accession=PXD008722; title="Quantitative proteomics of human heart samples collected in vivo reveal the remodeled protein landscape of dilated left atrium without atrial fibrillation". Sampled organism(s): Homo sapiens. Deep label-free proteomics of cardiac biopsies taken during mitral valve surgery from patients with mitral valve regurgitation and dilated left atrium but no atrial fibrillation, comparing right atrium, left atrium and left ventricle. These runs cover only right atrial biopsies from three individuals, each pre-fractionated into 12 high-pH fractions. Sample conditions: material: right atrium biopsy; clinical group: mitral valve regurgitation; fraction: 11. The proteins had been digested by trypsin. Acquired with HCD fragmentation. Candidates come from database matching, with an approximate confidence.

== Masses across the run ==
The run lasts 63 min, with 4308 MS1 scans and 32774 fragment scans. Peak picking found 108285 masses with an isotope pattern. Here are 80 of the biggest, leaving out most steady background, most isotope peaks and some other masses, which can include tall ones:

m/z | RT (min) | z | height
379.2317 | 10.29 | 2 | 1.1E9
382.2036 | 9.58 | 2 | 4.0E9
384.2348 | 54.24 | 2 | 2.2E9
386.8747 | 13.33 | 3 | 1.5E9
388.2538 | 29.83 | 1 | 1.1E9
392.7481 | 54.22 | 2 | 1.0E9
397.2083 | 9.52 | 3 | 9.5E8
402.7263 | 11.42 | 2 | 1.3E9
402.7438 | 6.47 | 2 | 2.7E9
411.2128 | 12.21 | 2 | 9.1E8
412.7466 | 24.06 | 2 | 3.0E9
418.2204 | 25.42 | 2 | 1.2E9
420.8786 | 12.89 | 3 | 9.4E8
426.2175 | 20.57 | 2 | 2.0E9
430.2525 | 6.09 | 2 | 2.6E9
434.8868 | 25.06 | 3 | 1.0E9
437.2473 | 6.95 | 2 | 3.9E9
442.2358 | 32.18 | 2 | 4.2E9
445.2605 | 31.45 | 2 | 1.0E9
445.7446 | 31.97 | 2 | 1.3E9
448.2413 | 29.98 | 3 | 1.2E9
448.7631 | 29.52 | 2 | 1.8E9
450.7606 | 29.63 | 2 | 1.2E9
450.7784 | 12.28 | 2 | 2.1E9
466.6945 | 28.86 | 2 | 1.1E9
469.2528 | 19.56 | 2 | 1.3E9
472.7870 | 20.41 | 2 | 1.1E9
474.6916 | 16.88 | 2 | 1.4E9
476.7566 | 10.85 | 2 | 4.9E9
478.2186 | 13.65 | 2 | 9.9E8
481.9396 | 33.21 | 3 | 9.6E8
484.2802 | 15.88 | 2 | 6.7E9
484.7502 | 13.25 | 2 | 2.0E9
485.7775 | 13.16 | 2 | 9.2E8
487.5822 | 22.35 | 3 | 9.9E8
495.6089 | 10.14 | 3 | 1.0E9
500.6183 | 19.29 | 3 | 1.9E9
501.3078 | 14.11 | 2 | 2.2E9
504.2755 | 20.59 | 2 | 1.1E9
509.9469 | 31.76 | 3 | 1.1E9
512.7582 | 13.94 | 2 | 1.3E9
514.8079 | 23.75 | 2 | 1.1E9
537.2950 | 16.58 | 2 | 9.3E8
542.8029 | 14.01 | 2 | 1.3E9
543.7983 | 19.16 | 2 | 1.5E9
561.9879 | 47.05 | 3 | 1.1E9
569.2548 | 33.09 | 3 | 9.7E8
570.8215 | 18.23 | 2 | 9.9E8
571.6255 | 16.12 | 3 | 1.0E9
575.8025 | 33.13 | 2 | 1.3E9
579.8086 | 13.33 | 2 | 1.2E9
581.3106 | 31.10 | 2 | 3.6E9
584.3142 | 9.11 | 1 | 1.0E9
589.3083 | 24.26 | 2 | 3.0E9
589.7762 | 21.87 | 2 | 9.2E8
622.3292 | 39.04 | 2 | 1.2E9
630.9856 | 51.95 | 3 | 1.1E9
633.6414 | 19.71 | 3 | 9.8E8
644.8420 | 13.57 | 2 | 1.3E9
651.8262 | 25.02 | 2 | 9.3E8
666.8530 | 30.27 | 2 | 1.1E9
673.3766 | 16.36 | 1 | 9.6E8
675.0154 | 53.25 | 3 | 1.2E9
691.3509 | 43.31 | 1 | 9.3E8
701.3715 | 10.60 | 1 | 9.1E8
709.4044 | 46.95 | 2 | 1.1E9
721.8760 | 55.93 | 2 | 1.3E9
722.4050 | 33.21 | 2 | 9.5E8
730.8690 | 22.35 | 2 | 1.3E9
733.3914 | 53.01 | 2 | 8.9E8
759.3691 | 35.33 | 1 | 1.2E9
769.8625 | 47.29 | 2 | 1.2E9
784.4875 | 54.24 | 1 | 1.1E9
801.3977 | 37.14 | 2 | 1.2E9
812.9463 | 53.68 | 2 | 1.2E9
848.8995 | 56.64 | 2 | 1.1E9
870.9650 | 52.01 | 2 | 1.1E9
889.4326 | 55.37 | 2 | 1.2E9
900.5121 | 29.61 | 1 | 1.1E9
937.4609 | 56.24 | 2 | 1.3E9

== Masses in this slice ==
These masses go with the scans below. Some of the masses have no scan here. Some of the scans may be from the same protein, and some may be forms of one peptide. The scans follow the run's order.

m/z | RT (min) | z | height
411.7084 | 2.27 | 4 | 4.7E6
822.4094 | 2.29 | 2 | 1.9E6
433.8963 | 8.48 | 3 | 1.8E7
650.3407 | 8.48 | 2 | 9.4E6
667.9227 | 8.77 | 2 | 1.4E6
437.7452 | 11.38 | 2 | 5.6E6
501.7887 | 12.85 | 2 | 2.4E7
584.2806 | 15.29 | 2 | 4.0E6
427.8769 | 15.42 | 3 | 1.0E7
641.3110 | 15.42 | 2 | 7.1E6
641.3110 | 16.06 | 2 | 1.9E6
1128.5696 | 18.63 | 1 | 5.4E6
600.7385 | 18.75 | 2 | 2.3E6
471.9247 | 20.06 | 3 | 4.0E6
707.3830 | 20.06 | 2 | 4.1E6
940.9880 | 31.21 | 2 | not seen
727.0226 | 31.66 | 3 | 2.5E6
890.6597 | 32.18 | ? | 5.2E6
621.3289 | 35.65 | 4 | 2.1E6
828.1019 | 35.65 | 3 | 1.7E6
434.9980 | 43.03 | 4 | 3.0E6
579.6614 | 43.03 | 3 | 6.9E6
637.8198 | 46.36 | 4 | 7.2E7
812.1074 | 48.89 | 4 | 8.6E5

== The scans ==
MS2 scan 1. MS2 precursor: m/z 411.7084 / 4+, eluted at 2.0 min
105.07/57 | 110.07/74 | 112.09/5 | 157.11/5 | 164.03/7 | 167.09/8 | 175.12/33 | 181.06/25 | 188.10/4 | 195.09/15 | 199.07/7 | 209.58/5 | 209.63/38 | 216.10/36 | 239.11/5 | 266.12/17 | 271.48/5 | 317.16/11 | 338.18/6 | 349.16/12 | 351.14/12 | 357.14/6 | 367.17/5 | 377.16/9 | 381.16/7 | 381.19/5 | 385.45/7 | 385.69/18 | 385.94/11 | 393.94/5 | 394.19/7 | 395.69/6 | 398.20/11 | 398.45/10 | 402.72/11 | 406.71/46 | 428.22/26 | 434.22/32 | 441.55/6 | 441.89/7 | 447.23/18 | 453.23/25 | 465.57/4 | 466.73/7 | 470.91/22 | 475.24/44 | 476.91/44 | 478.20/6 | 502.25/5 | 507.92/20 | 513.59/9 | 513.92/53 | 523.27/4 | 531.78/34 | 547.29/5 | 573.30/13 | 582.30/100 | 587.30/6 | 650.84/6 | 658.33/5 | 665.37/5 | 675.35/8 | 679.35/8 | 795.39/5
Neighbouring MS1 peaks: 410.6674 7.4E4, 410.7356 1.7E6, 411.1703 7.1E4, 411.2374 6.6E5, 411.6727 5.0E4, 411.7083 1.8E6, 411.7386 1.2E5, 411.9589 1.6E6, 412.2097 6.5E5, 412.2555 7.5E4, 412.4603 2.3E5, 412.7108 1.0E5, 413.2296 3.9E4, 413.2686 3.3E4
Peak annotations: 175.12 (y1) | 209.63 (y3²⁺) | 547.29 (y4) | 675.35 (y5) | 338.18 (y5²⁺) | 406.71 (y6²⁺) | 271.48 (y6³⁺) | 475.24 (y7²⁺) | 317.16 (y7³⁺) | 531.78 (y8²⁺) | 582.30 (y9²⁺) | 650.84 (y10²⁺) | 434.22 (y10³⁺) | 679.35 (y11²⁺) | 453.23 (y11³⁺) | 476.91 (y12³⁺) | 216.10 (b2) | 157.11 (y1-H2O) | 658.33 (y5-NH3) | 795.39 (y6-NH3) | 398.20 (y6-NH3²⁺) | 466.73 (y7-NH3²⁺) | 523.27 (y8-NH3²⁺) | 573.30 (y9-H2O²⁺) | 199.07 (b2-NH3) | 188.10 (a2) | 167.09 (GH-CO internal) | 195.09 (GH internal) | 239.11 (HT internal) | 266.12 (HQ internal) | 367.17 (AGHT internal) | 110.07 (Imm-H) | 112.09 (Imm-R-NH3)
Call: SQAGHTLHHQESRR
Confidence in the match: 0.99
Protein: Plakophilin-2 (PKP2, Q99959)

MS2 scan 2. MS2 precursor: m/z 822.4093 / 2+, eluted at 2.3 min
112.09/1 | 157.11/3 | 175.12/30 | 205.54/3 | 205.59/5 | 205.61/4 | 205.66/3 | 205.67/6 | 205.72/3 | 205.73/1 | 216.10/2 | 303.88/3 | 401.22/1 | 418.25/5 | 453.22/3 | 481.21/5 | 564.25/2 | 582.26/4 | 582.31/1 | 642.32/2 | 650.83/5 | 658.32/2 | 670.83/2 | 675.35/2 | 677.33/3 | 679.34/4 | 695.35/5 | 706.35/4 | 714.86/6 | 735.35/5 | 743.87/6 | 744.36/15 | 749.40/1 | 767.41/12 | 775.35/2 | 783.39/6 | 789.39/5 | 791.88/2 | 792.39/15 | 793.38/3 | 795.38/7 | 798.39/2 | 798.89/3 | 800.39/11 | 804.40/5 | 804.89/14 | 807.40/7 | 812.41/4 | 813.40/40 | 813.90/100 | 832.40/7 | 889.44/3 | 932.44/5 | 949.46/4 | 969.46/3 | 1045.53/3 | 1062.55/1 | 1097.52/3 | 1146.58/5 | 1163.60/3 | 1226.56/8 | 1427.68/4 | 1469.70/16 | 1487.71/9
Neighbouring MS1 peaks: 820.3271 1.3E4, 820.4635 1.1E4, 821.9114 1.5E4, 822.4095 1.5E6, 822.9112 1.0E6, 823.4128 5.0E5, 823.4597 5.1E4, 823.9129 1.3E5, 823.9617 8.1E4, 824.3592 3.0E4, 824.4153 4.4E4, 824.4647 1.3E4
The same neutral mass as scan 1, at another charge and at about the same time. Shared peaks include that scan's b2, y1, y5, y9²⁺, y10²⁺ and y11²⁺.
Peak annotations: 175.12 (y1) | 418.25 (y3) | 675.35 (y5) | 812.41 (y6) | 949.46 (y7) | 1062.55 (y8) | 1163.60 (y9) | 582.31 (y9²⁺) | 650.83 (y10²⁺) | 679.34 (y11²⁺) | 714.86 (y12²⁺) | 216.10 (b2) | 481.21 (b5) | 582.26 (b6) | 695.35 (b7) | 832.40 (b8) | 969.46 (b9) | 1097.52 (b10) | 1226.56 (b11) | 1469.70 (b13) | 735.35 (b13²⁺) | 157.11 (y1-H2O) | 401.22 (y3-NH3) | 658.32 (y5-NH3) | 795.38 (y6-NH3) | 932.44 (y7-NH3) | 1045.53 (y8-NH3) | 1146.58 (y9-NH3) | 642.32 (y10-NH3²⁺) | 670.83 (y11-NH3²⁺) | 706.35 (y12-NH3²⁺) | 564.25 (b6-H2O) | 677.33 (b7-H2O) | 453.22 (a5) | 804.40 (a8) | 813.40 (prec-H2O²⁺) | 813.90 (prec-NH3²⁺) | 112.09 (Imm-R-NH3)
Call: SQAGHTLHHQESRR
Confidence in the match: 0.99
Protein: Plakophilin-2 (PKP2, Q99959)

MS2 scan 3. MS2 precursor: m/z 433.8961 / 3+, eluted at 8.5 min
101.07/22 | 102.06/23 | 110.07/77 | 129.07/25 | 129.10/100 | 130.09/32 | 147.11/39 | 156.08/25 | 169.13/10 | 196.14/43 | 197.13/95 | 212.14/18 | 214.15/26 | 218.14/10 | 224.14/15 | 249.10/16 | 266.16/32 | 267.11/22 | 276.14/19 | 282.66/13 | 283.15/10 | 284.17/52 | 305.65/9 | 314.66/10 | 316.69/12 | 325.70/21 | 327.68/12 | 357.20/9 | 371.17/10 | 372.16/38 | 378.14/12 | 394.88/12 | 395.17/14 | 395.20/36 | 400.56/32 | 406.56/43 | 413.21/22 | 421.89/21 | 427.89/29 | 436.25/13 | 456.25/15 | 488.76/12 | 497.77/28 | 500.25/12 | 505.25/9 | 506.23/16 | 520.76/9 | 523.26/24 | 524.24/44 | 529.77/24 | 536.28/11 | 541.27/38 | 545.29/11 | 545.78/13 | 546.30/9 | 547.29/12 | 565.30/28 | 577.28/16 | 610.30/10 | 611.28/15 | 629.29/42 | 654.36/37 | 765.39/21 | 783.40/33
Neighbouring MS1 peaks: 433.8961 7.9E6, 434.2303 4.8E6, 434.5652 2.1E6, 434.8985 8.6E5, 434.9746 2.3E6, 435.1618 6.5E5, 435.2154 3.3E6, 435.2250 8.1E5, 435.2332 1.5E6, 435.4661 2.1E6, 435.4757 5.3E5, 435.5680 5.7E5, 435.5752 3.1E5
Peak annotations: 147.11 (y1) | 284.17 (y2) | 413.21 (y3) | 541.27 (y4) | 654.36 (y5) | 327.68 (y5²⁺) | 783.40 (y6) | 456.25 (y7²⁺) | 529.77 (y8²⁺) | 577.28 (b9²⁺) | 129.10 (y1-H2O) | 130.09 (y1-NH3) | 266.16 (y2-H2O) | 395.20 (y3-H2O) | 523.26 (y4-H2O) | 524.24 (y4-NH3) | 765.39 (y6-H2O) | 497.77 (y8-CH4SO²⁺) | 520.76 (y8-H2O²⁺) | 224.14 (b2-H2O) | 371.17 (b3-H2O) | 372.16 (b3-NH3) | 500.25 (b4-NH3) | 629.29 (b5-NH3) | 314.66 (b5-H2O²⁺) | 101.07 (a1) | 214.15 (a2) | 427.89 (prec-H2O³⁺) | 249.10 (EH-H2O internal) | 267.11 (EH internal) | 276.14 (M[Oxidation]K internal) | 395.17 (QEH internal) | 102.06 (Imm-E) | 110.07 (Imm-H)
Call: QIM[Oxidation]KEIQEHK
Confidence in the match: 0.99
Protein: Septin-7 (SEPTIN7, Q16181)

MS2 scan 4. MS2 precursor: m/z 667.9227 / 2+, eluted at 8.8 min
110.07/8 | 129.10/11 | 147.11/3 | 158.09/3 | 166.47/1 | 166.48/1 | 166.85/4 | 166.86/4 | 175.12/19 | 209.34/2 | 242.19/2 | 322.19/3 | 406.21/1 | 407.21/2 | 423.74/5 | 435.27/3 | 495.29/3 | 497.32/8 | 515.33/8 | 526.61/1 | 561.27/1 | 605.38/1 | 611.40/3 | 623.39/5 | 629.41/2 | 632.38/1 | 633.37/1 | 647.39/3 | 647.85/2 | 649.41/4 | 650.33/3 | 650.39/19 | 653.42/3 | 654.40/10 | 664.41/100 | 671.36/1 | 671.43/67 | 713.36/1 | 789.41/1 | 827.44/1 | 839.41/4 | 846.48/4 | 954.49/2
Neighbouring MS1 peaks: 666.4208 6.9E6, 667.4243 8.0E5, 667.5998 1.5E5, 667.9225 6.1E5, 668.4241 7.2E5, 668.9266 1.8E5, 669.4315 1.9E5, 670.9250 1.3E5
Peak annotations: none
Call: not identified

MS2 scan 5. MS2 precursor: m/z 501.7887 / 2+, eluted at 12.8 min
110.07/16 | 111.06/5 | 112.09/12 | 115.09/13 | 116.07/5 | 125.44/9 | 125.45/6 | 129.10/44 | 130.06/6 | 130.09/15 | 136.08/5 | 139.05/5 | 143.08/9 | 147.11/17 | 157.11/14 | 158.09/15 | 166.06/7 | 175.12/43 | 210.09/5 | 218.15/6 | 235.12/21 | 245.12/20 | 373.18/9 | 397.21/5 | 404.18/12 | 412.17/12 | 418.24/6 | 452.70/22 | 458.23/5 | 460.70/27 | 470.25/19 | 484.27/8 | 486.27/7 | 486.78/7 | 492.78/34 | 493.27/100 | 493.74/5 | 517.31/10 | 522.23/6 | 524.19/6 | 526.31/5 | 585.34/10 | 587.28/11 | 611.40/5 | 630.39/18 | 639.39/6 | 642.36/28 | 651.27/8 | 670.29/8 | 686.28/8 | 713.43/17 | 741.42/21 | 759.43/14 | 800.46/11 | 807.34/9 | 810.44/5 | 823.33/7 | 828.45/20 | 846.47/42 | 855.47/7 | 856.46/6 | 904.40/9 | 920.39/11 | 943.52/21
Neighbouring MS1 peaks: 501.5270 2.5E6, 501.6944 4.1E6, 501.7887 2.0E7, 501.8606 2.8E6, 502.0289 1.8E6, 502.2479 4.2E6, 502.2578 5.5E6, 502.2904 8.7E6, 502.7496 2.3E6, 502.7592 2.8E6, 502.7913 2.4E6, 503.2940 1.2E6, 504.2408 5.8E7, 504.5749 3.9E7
Peak annotations: 175.12 (y1) | 418.24 (y4) | 517.31 (y5) | 630.39 (y6) | 759.43 (y7) | 846.47 (y8) | 373.18 (b3) | 486.27 (b4) | 585.34 (b5) | 642.36 (b6) | 741.42 (b7) | 828.45 (b8) | 157.11 (y1-H2O) | 158.09 (y1-NH3) | 245.12 (y2-NH3) | 810.44 (b8-H2O) | 713.43 (a7) | 800.46 (a8) | 492.78 (prec-H2O²⁺) | 493.27 (prec-NH3²⁺) | 112.09 (Imm-R-NH3)
Call: RSEIVGVSR
Confidence in the match: 0.99
Protein: Plakophilin-2 (PKP2, Q99959)

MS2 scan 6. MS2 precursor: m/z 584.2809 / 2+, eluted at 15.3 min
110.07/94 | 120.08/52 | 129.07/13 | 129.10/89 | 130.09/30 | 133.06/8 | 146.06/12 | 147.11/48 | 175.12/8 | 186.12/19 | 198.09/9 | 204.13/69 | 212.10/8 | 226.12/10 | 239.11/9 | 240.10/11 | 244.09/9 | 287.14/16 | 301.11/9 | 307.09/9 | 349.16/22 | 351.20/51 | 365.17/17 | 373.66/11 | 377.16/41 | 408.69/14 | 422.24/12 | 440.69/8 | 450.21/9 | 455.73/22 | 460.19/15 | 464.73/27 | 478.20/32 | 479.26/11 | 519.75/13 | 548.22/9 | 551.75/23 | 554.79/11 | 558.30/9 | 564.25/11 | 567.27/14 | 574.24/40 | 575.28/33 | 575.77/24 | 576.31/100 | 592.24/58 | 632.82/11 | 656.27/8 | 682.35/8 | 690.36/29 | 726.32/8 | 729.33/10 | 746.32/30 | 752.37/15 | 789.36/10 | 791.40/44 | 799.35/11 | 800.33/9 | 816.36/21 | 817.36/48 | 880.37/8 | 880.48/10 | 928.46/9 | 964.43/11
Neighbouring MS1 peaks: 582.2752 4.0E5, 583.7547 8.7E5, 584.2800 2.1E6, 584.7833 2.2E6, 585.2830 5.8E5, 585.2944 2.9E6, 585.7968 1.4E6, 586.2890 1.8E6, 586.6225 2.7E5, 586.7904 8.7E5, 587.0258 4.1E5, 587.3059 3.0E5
Peak annotations: 147.11 (y1) | 204.13 (y2) | 351.20 (y3) | 422.24 (y4) | 479.26 (y5) | 576.31 (y6) | 690.36 (y7) | 791.40 (y8) | 928.46 (y9) | 464.73 (y9²⁺) | 240.10 (b2) | 377.16 (b3) | 478.20 (b4) | 592.24 (b5) | 746.32 (b7) | 373.66 (b7²⁺) | 817.36 (b8) | 964.43 (b9) | 129.10 (y1-H2O) | 130.09 (y1-NH3) | 186.12 (y2-H2O) | 455.73 (y9-H2O²⁺) | 519.75 (y10-H2O²⁺) | 460.19 (b4-H2O) | 574.24 (b5-H2O) | 799.35 (b8-H2O) | 800.33 (b8-NH3) | 212.10 (a2) | 349.16 (a3) | 450.21 (a4) | 564.25 (a5) | 789.36 (a8) | 575.28 (prec-H2O²⁺) | 575.77 (prec-NH3²⁺) | 129.07 (GA internal) | 226.12 (PGA internal) | 239.11 (HT internal) | 110.07 (Imm-H) | 120.08 (Imm-F)
Call: [Gln->pyro-Glu]-QQHTNPGAFGK
Confidence in the match: 0.99
Protein: Nucleoside diphosphate-linked moiety X motif 6 (NUDT6, P53370)

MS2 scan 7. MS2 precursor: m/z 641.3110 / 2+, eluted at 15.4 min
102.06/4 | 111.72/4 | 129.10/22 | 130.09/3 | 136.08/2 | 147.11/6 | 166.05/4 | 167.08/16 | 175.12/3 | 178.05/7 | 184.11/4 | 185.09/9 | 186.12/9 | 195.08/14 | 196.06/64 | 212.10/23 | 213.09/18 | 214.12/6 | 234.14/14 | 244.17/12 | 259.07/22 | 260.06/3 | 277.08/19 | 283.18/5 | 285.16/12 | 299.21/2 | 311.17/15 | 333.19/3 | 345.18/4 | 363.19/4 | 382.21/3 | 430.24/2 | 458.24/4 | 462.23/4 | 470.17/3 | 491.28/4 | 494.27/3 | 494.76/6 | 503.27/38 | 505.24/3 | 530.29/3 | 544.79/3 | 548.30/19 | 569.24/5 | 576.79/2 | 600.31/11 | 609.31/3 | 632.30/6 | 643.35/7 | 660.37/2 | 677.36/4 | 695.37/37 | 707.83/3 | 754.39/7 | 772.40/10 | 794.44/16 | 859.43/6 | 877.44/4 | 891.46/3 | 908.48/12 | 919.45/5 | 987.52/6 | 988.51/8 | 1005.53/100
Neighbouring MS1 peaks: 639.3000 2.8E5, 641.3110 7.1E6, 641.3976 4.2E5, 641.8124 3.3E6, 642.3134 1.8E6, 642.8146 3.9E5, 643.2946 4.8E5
Peak annotations: 147.11 (y1) | 234.14 (y2) | 363.19 (y3) | 491.28 (y4) | 548.30 (y5) | 695.37 (y6) | 794.44 (y7) | 908.48 (y8) | 1005.53 (y9) | 503.27 (y9²⁺) | 576.79 (y10²⁺) | 277.08 (b2) | 129.10 (y1-H2O) | 130.09 (y1-NH3) | 345.18 (y3-H2O) | 530.29 (y5-H2O) | 677.36 (y6-H2O) | 891.46 (y8-NH3) | 987.52 (y9-H2O) | 988.51 (y9-NH3) | 494.27 (y9-H2O²⁺) | 494.76 (y9-NH3²⁺) | 544.79 (y10-CH4SO²⁺) | 213.09 (b2-CH4SO) | 259.07 (b2-H2O) | 470.17 (b4-H2O) | 569.24 (b5-H2O) | 102.06 (a1) | 609.31 (prec-CH4SO²⁺) | 632.30 (prec-H2O²⁺) | 184.11 (PN-CO internal) | 186.12 (GK internal) | 212.10 (PN internal) | 214.12 (NV internal) | 311.17 (PNV internal) | 333.19 (FGK internal) | 458.24 (PNVF internal) | 462.23 (FGKE internal) | 643.35 (PNVFGK internal)
Call: EM[Oxidation]PNVFGKESK
Confidence in the match: 0.99
Protein: EH domain-containing protein 1 (EHD1, Q9H4M9)

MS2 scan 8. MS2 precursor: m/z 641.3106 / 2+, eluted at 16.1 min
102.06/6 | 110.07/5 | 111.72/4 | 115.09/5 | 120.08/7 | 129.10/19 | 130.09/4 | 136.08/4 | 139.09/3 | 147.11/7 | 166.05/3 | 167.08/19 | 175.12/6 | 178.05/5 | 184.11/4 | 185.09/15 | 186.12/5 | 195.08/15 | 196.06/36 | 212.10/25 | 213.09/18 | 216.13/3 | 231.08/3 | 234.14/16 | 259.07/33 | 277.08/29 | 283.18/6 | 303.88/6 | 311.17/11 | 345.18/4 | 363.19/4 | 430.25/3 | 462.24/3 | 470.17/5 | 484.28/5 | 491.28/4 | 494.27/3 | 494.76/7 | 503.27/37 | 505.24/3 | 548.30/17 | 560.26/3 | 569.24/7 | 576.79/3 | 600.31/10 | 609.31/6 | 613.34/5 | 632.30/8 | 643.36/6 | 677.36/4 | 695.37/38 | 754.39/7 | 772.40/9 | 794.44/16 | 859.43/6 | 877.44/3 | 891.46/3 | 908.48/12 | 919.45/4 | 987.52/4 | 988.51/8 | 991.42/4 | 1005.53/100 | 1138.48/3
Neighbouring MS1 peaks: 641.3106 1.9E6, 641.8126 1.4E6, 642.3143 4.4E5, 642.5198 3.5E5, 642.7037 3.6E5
Same precursor as scan 7. The peaks in common include scan 7's y4, y5, y6, y7, y8, y9, y9²⁺ and y10²⁺.
Peak annotations: 147.11 (y1) | 234.14 (y2) | 363.19 (y3) | 491.28 (y4) | 548.30 (y5) | 695.37 (y6) | 794.44 (y7) | 908.48 (y8) | 1005.53 (y9) | 503.27 (y9²⁺) | 576.79 (y10²⁺) | 277.08 (b2) | 129.10 (y1-H2O) | 130.09 (y1-NH3) | 216.13 (y2-H2O) | 345.18 (y3-H2O) | 677.36 (y6-H2O) | 891.46 (y8-NH3) | 987.52 (y9-H2O) | 988.51 (y9-NH3) | 494.27 (y9-H2O²⁺) | 494.76 (y9-NH3²⁺) | 213.09 (b2-CH4SO) | 259.07 (b2-H2O) | 470.17 (b4-H2O) | 569.24 (b5-H2O) | 102.06 (a1) | 609.31 (prec-CH4SO²⁺) | 632.30 (prec-H2O²⁺) | 184.11 (PN-CO internal) | 186.12 (GK internal) | 212.10 (PN internal) | 311.17 (PNV internal) | 462.24 (FGKE internal) | 643.36 (PNVFGK internal) | 120.08 (Imm-F)
Call: EM[Oxidation]PNVFGKESK
Confidence in the match: 0.99
Protein: EH domain-containing protein 1 (EHD1, Q9H4M9)

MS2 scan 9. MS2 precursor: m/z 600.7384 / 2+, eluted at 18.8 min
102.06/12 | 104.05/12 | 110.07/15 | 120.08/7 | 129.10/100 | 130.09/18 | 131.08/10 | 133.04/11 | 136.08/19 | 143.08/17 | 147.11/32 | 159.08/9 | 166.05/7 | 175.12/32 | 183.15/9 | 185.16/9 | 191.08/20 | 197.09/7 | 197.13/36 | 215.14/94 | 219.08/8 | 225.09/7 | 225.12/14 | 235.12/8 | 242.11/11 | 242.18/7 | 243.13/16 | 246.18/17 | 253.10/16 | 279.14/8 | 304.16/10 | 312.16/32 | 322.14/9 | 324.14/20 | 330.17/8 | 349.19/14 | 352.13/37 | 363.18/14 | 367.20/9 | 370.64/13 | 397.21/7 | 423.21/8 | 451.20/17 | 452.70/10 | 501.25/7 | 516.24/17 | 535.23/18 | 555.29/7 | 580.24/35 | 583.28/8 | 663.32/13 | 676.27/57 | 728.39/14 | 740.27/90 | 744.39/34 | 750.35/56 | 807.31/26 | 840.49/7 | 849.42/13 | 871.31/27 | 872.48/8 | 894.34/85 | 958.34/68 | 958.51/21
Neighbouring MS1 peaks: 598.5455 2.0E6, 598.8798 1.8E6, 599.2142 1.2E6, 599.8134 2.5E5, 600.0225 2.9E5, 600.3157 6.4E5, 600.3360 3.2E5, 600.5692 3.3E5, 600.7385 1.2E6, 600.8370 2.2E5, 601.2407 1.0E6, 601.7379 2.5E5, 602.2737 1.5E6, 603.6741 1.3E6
Peak annotations: 175.12 (y1) | 304.16 (y2) | 451.20 (y3) | 580.24 (y4) | 740.27 (y5) | 370.64 (y5²⁺) | 871.31 (y6) | 958.34 (y7) | 243.13 (b2) | 330.17 (b3) | 516.24 (y4-CH4SO) | 676.27 (y5-CH4SO) | 807.31 (y6-CH4SO) | 894.34 (y7-CH4SO) | 225.12 (b2-H2O) | 312.16 (b3-H2O) | 102.06 (a1) | 215.14 (a2) | 104.05 (Imm-M) | 133.04 (Imm-C(cam))
Call: ELSMC[Carbamidomethyl]EM[Oxidation]ER
Confidence in the match: 0.99
Protein: Uveal autoantigen with coiled-coil domains and ankyrin repeats (UACA, Q9BZF9)

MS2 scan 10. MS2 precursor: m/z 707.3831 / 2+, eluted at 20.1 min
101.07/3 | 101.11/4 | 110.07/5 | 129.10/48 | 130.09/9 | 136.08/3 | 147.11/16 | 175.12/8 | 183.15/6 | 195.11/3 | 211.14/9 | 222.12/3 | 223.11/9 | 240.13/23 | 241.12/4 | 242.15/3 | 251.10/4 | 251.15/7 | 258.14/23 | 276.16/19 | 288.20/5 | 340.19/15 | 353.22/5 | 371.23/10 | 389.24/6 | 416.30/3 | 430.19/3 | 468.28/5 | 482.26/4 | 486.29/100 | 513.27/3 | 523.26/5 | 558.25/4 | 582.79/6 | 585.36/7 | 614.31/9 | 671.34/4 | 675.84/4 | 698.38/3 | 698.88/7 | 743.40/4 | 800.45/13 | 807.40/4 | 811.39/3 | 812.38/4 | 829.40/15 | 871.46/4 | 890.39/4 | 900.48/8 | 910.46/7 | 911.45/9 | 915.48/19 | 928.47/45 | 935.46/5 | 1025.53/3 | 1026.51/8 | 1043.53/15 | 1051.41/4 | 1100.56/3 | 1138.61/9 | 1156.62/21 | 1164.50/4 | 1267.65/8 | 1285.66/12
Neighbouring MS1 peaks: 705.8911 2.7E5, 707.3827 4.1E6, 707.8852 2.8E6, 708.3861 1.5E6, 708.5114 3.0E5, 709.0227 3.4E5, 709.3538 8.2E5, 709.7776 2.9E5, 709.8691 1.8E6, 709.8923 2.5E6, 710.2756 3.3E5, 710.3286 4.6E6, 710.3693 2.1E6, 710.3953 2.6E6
Peak annotations: 147.11 (y1) | 276.16 (y2) | 389.24 (y3) | 486.29 (y4) | 585.36 (y5) | 800.45 (y7) | 915.48 (y8) | 1043.53 (y9) | 1156.62 (y10) | 1285.66 (y11) | 258.14 (b2) | 371.23 (b3) | 614.31 (b5) | 829.40 (b7) | 928.47 (b8) | 1025.53 (b9) | 513.27 (b9²⁺) | 1138.61 (b10) | 1267.65 (b11) | 129.10 (y1-H2O) | 130.09 (y1-NH3) | 468.28 (y4-H2O) | 1026.51 (y9-NH3) | 240.13 (b2-H2O) | 241.12 (b2-NH3) | 353.22 (b3-H2O) | 482.26 (b4-NH3) | 811.39 (b7-H2O) | 812.38 (b7-NH3) | 910.46 (b8-H2O) | 911.45 (b8-NH3) | 101.11 (a1) | 900.48 (a8) | 698.38 (prec-H2O²⁺) | 698.88 (prec-NH3²⁺) | 183.15 (PL-CO internal) | 211.14 (PL internal) | 242.15 (IQ internal) | 340.19 (PLE internal) | 430.19 (DSQV internal) | 101.07 (Imm-Q)
Call: KEIQDSQVPLEK
Confidence in the match: 0.99
Protein: Nestin (NES, P48681)

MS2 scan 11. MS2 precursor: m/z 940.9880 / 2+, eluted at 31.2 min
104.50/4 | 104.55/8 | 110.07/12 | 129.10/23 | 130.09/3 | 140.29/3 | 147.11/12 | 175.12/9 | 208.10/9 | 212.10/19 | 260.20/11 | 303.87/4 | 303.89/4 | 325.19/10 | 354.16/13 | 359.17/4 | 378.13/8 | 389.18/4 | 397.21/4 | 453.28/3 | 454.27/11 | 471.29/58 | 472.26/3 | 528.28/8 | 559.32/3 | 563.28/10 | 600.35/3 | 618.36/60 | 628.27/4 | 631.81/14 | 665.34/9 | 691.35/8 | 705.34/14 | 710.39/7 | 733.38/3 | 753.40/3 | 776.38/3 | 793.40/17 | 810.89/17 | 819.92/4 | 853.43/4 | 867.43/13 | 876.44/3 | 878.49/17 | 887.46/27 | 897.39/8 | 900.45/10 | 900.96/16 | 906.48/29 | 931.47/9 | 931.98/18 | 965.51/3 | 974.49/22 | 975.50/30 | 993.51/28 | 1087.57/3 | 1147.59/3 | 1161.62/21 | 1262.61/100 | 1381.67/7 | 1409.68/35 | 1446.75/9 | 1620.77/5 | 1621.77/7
Peak annotations: 147.11 (y1) | 260.20 (y2) | 471.29 (y4) | 618.36 (y5) | 733.38 (y6) | 887.46 (y8) | 974.49 (y9) | 1087.57 (y10) | 528.28 (b4) | 665.34 (b5) | 793.40 (b6) | 906.48 (b7) | 993.51 (b8) | 1147.59 (b10) | 1262.61 (b11) | 631.81 (b11²⁺) | 1409.68 (b12) | 705.34 (b12²⁺) | 1620.77 (b14) | 810.89 (b14²⁺) | 867.43 (b15²⁺) | 129.10 (y1-H2O) | 130.09 (y1-NH3) | 453.28 (y4-H2O) | 454.27 (y4-NH3) | 975.50 (b8-H2O) | 878.49 (a7) | 965.51 (a8) | 1381.67 (a12) | 931.47 (prec-H2O²⁺) | 931.98 (prec-NH3²⁺) | 212.10 (PN internal) | 325.19 (PNL internal) | 359.17 (FPN internal) | 472.26 (FPNL internal) | 628.27 (PGDFPN internal) | 110.07 (Imm-H) | 1621.77 (b14 M+1)
Call: IEREHQISPGDFPNLK with an M+1 precursor
Confidence in the match: 0.90

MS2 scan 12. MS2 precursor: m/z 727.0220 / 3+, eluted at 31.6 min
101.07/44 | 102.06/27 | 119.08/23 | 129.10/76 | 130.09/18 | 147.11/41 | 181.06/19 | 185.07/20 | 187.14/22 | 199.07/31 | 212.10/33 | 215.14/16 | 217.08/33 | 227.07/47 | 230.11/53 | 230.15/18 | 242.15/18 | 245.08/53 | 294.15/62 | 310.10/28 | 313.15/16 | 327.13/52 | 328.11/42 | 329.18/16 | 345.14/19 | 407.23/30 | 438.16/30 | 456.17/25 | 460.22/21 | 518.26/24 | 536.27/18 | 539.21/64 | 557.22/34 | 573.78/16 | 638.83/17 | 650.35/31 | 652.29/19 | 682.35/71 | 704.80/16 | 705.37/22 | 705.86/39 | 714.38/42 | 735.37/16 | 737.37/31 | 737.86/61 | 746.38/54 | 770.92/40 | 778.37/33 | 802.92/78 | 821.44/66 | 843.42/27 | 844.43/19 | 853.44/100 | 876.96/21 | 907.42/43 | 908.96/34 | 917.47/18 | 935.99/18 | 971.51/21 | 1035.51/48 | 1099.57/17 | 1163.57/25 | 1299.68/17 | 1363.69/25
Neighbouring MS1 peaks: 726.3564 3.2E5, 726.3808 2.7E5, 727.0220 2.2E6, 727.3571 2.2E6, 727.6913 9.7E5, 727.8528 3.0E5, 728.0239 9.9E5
Peak annotations: 147.11 (y1) | 294.15 (y2) | 407.23 (y3) | 536.27 (y4) | 778.37 (y6) | 907.42 (y7) | 1035.51 (y8) | 518.26 (y8²⁺) | 1163.57 (y9) | 638.83 (y10²⁺) | 1363.69 (y11) | 682.35 (y11²⁺) | 746.38 (y12²⁺) | 802.92 (y13²⁺) | 853.44 (y14²⁺) | 917.47 (y15²⁺) | 245.08 (b2) | 129.10 (y1-H2O) | 130.09 (y1-NH3) | 230.15 (y2-CH4SO) | 714.38 (y6-CH4SO) | 843.42 (y7-CH4SO) | 971.51 (y8-CH4SO) | 1099.57 (y9-CH4SO) | 573.78 (y9-NH3²⁺) | 650.35 (y11-CH4SO²⁺) | 737.37 (y12-H2O²⁺) | 737.86 (y12-NH3²⁺) | 770.92 (y13-CH4SO²⁺) | 821.44 (y14-CH4SO²⁺) | 844.43 (y14-H2O²⁺) | 908.96 (y15-NH3²⁺) | 227.07 (b2-H2O) | 328.11 (b3-H2O) | 456.17 (b4-H2O) | 557.22 (b5-H2O) | 102.06 (a1) | 217.08 (a2) | 187.14 (TL-CO internal) | 212.10 (TQ-H2O internal) | 215.14 (TL internal) | 230.11 (TQ internal) | 242.15 (LQ internal) | 327.13 (DTQ-H2O internal) | 329.18 (LQS internal) | 345.14 (DTQ internal) | 101.07 (Imm-Q)
Call: EDTQTLQSLQKENQELM[Oxidation]K
Confidence in the match: 0.99
Protein: Nestin (NES, P48681)

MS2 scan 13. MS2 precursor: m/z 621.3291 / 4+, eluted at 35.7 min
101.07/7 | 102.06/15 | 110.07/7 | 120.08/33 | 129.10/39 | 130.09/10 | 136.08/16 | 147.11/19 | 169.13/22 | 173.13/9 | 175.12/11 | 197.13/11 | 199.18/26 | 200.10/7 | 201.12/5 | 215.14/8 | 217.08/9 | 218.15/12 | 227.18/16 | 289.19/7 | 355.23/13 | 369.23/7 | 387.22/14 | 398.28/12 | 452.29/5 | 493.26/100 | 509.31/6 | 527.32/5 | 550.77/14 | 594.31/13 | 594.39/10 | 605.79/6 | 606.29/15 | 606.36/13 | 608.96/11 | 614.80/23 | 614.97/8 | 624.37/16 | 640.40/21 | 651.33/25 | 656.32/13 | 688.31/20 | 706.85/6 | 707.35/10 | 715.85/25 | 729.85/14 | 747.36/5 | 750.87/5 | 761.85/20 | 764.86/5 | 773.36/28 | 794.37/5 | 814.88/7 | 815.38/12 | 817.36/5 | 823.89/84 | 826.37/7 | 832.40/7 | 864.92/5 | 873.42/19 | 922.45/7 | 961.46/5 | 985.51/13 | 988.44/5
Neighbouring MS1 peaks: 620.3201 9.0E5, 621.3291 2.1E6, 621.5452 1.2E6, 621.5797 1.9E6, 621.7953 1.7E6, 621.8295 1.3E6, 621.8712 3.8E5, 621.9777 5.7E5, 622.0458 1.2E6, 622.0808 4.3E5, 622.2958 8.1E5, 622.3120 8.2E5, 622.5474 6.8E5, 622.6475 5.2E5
Peak annotations: 147.11 (y1) | 218.15 (y2) | 289.19 (y3) | 747.36 (y8) | 594.31 (y12²⁺) | 651.33 (y13²⁺) | 715.85 (y14²⁺) | 773.36 (y15²⁺) | 823.89 (y16²⁺) | 873.42 (y17²⁺) | 614.97 (y18³⁺) | 527.32 (b5) | 640.40 (b6) | 369.23 (b7²⁺) | 129.10 (y1-H2O) | 130.09 (y1-NH3) | 201.12 (y2-NH3) | 764.86 (y15-NH3²⁺) | 814.88 (y16-H2O²⁺) | 815.38 (y16-NH3²⁺) | 864.92 (y17-NH3²⁺) | 452.29 (b4-H2O) | 509.31 (b5-H2O) | 102.06 (a1) | 215.14 (a2) | 398.28 (LKVG internal)
Call: ELKVGIPVTDENGNRLGESANAAK
Confidence in the match: 0.99
Protein: Sideroflexin-1 (SFXN1, Q9H9B4)

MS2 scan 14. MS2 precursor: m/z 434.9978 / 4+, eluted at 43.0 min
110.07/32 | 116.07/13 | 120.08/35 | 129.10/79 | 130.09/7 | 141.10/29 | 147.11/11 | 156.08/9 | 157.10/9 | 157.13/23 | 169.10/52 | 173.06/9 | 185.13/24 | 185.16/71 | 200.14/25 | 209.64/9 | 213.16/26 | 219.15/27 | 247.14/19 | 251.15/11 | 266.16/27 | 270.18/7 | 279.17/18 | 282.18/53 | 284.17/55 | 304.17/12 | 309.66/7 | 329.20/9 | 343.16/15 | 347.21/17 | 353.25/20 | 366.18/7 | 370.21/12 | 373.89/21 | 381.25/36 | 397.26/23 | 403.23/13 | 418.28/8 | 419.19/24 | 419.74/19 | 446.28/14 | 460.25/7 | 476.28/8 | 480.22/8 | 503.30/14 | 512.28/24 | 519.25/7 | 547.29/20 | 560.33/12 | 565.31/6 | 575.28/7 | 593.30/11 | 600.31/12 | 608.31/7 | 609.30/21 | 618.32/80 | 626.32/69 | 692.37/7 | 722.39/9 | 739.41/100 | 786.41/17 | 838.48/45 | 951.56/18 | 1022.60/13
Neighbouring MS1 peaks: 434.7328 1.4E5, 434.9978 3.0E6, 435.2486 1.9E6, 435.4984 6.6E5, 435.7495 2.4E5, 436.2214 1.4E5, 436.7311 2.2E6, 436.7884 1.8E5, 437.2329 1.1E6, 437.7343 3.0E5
Peak annotations: 147.11 (y1) | 284.17 (y2) | 397.26 (y3) | 512.28 (y4) | 626.32 (y5) | 739.41 (y6) | 370.21 (y6²⁺) | 247.14 (y6³⁺) | 838.48 (y7) | 419.74 (y7²⁺) | 951.56 (y8) | 476.28 (y8²⁺) | 1022.60 (y9) | 560.33 (y10²⁺) | 373.89 (y10³⁺) | 200.14 (b2) | 347.21 (b3) | 446.28 (b4) | 503.30 (b5) | 618.32 (b6) | 309.66 (b6²⁺) | 786.41 (b8) | 129.10 (y1-H2O) | 130.09 (y1-NH3) | 266.16 (y2-H2O) | 608.31 (y5-H2O) | 609.30 (y5-NH3) | 722.39 (y6-NH3) | 329.20 (b3-H2O) | 600.31 (b6-H2O) | 418.28 (a4) | 141.10 (PA-CO internal) | 157.10 (VG internal) | 157.13 (AL-CO internal) | 169.10 (PA internal) | 173.06 (GD internal) | 185.13 (AL internal) | 185.16 (LV-CO internal) | 213.16 (LV internal) | 251.15 (IH internal) | 282.18 (PAL internal) | 304.17 (FVG internal) | 343.16 (LND internal) | 366.18 (DIH internal) | 381.25 (PALV internal) | 419.19 (FVGD internal) | 480.22 (NDIH internal) | 110.07 (Imm-H) | 120.08 (Imm-F)
Call: AKFVGDPALVLNDIHK
Confidence in the match: 0.99
Protein: Dystroglycan 1 (DAG1, Q14118)

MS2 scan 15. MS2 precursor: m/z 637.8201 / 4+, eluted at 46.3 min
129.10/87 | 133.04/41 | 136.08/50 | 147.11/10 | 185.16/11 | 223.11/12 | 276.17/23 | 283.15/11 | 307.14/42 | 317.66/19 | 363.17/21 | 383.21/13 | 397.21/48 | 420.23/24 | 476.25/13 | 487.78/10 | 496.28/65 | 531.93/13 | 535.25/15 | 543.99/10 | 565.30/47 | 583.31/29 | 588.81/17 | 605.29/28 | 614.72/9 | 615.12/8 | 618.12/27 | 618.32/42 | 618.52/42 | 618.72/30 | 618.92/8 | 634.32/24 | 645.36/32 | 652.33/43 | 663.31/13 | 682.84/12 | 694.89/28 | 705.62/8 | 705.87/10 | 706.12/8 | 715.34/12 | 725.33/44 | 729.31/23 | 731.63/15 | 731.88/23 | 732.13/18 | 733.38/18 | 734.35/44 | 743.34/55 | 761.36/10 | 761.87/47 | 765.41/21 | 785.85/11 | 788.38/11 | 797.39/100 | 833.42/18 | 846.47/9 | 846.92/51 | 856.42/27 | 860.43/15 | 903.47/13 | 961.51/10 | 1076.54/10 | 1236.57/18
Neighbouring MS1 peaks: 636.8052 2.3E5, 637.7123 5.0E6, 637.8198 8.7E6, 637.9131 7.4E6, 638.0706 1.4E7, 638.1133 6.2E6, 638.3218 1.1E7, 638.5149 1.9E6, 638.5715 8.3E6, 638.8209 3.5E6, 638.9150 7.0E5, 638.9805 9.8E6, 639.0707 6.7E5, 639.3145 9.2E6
Peak annotations: none
Call: unidentified

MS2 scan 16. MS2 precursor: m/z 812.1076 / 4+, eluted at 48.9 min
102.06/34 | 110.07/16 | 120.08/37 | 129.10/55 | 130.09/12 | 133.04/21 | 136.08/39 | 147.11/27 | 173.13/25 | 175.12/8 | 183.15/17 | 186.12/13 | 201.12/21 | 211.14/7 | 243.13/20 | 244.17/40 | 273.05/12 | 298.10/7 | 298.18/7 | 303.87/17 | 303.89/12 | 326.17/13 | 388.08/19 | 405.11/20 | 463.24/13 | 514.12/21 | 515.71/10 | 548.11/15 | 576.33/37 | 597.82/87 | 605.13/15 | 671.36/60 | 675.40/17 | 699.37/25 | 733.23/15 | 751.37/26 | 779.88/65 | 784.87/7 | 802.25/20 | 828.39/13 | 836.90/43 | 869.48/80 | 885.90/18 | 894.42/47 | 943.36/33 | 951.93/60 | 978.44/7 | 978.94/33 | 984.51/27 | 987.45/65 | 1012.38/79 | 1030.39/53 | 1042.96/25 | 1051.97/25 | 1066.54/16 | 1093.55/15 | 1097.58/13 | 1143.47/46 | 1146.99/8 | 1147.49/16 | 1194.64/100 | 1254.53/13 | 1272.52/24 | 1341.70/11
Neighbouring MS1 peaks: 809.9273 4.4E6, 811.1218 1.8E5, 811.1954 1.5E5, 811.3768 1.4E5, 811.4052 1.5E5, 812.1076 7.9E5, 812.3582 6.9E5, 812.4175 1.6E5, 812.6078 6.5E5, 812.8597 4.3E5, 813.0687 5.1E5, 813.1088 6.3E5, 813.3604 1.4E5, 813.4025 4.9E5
Peak annotations: 147.11 (y1) | 463.24 (y3) | 576.33 (y4) | 675.40 (y5) | 869.48 (y7) | 984.51 (y8) | 1097.58 (y9) | 1194.64 (y10) | 597.82 (y10²⁺) | 1341.70 (y11) | 671.36 (y11²⁺) | 751.37 (y12²⁺) | 779.88 (y13²⁺) | 836.90 (y14²⁺) | 894.42 (y15²⁺) | 951.93 (y16²⁺) | 987.45 (y17²⁺) | 1051.97 (y18²⁺) | 273.05 (b2) | 388.08 (b3) | 548.11 (b4) | 605.13 (b5) | 733.23 (b6) | 943.36 (b8) | 1030.39 (b9) | 515.71 (b9²⁺) | 1143.47 (b10) | 1272.52 (b11) | 129.10 (y1-H2O) | 130.09 (y1-NH3) | 828.39 (y14-NH3²⁺) | 885.90 (y15-NH3²⁺) | 978.44 (y17-H2O²⁺) | 978.94 (y17-NH3²⁺) | 1042.96 (y18-H2O²⁺) | 1012.38 (b9-H2O) | 173.13 (LS-CO internal) | 183.15 (PL-CO internal) | 186.12 (GK internal) | 201.12 (LS internal) | 211.14 (PL internal) | 243.13 (IE internal) | 298.18 (PLS internal) | 326.17 (PLD internal) | 405.11 (EDC[Carbamidomethyl] internal) | 102.06 (Imm-E) | 110.07 (Imm-H) | 120.08 (Imm-F) | 133.04 (Imm-C(cam))
Call: C[Pyro-carbamidomethyl]EDC[Carbamidomethyl]GKPLSIEADDNGC[Carbamidomethyl]FPLDGHVLC[Carbamidomethyl]RK
Confidence in the match: 0.75
Protein: Zyxin (ZYX, Q15942), if the peptide is right

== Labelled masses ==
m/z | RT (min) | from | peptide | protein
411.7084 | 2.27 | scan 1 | SQAGHTLHHQESRR | PKP2
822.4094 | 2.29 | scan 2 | SQAGHTLHHQESRR | PKP2
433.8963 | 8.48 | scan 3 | QIM[Oxidation]KEIQEHK | SEPTIN7
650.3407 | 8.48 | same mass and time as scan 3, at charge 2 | QIM[Oxidation]KEIQEHK | SEPTIN7
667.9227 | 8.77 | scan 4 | no label | -
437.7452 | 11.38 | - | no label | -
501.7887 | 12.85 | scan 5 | RSEIVGVSR | PKP2
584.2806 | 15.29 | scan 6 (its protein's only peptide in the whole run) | [Gln->pyro-Glu]-QQHTNPGAFGK | NUDT6 (rests on one peptide)
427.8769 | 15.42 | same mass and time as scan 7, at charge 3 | EM[Oxidation]PNVFGKESK | EHD1
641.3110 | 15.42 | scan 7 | EM[Oxidation]PNVFGKESK | EHD1
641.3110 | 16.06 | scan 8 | EM[Oxidation]PNVFGKESK | EHD1
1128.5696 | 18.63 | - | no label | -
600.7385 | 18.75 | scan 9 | ELSMC[Carbamidomethyl]EM[Oxidation]ER | UACA
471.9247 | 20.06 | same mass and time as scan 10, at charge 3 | KEIQDSQVPLEK | NES
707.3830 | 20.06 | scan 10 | KEIQDSQVPLEK | NES
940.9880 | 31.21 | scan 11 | IEREHQISPGDFPNLK with an M+1 precursor | -
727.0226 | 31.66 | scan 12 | EDTQTLQSLQKENQELM[Oxidation]K | NES
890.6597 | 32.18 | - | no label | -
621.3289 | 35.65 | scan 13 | ELKVGIPVTDENGNRLGESANAAK | SFXN1
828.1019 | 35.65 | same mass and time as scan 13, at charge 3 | ELKVGIPVTDENGNRLGESANAAK | SFXN1
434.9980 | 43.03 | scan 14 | AKFVGDPALVLNDIHK | DAG1
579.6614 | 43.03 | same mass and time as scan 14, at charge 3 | AKFVGDPALVLNDIHK | DAG1
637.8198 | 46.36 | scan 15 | no label | -
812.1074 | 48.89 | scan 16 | C[Pyro-carbamidomethyl]EDC[Carbamidomethyl]GKPLSIEADDNGC[Carbamidomethyl]FPLDGHVLC[Carbamidomethyl]RK (uncertain) | ZYX, if the peptide is right

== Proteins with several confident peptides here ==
- Scans 1, 2 and 5: 2 peptides of Plakophilin-2 (PKP2, Q99959). These scans cover residues 172-185 and 196-204 of its 881 residues.
- Scans 10 and 12: 2 peptides of Nestin (NES, P48681). These scans cover residues 532-543 and 620-637 of its 1621 residues.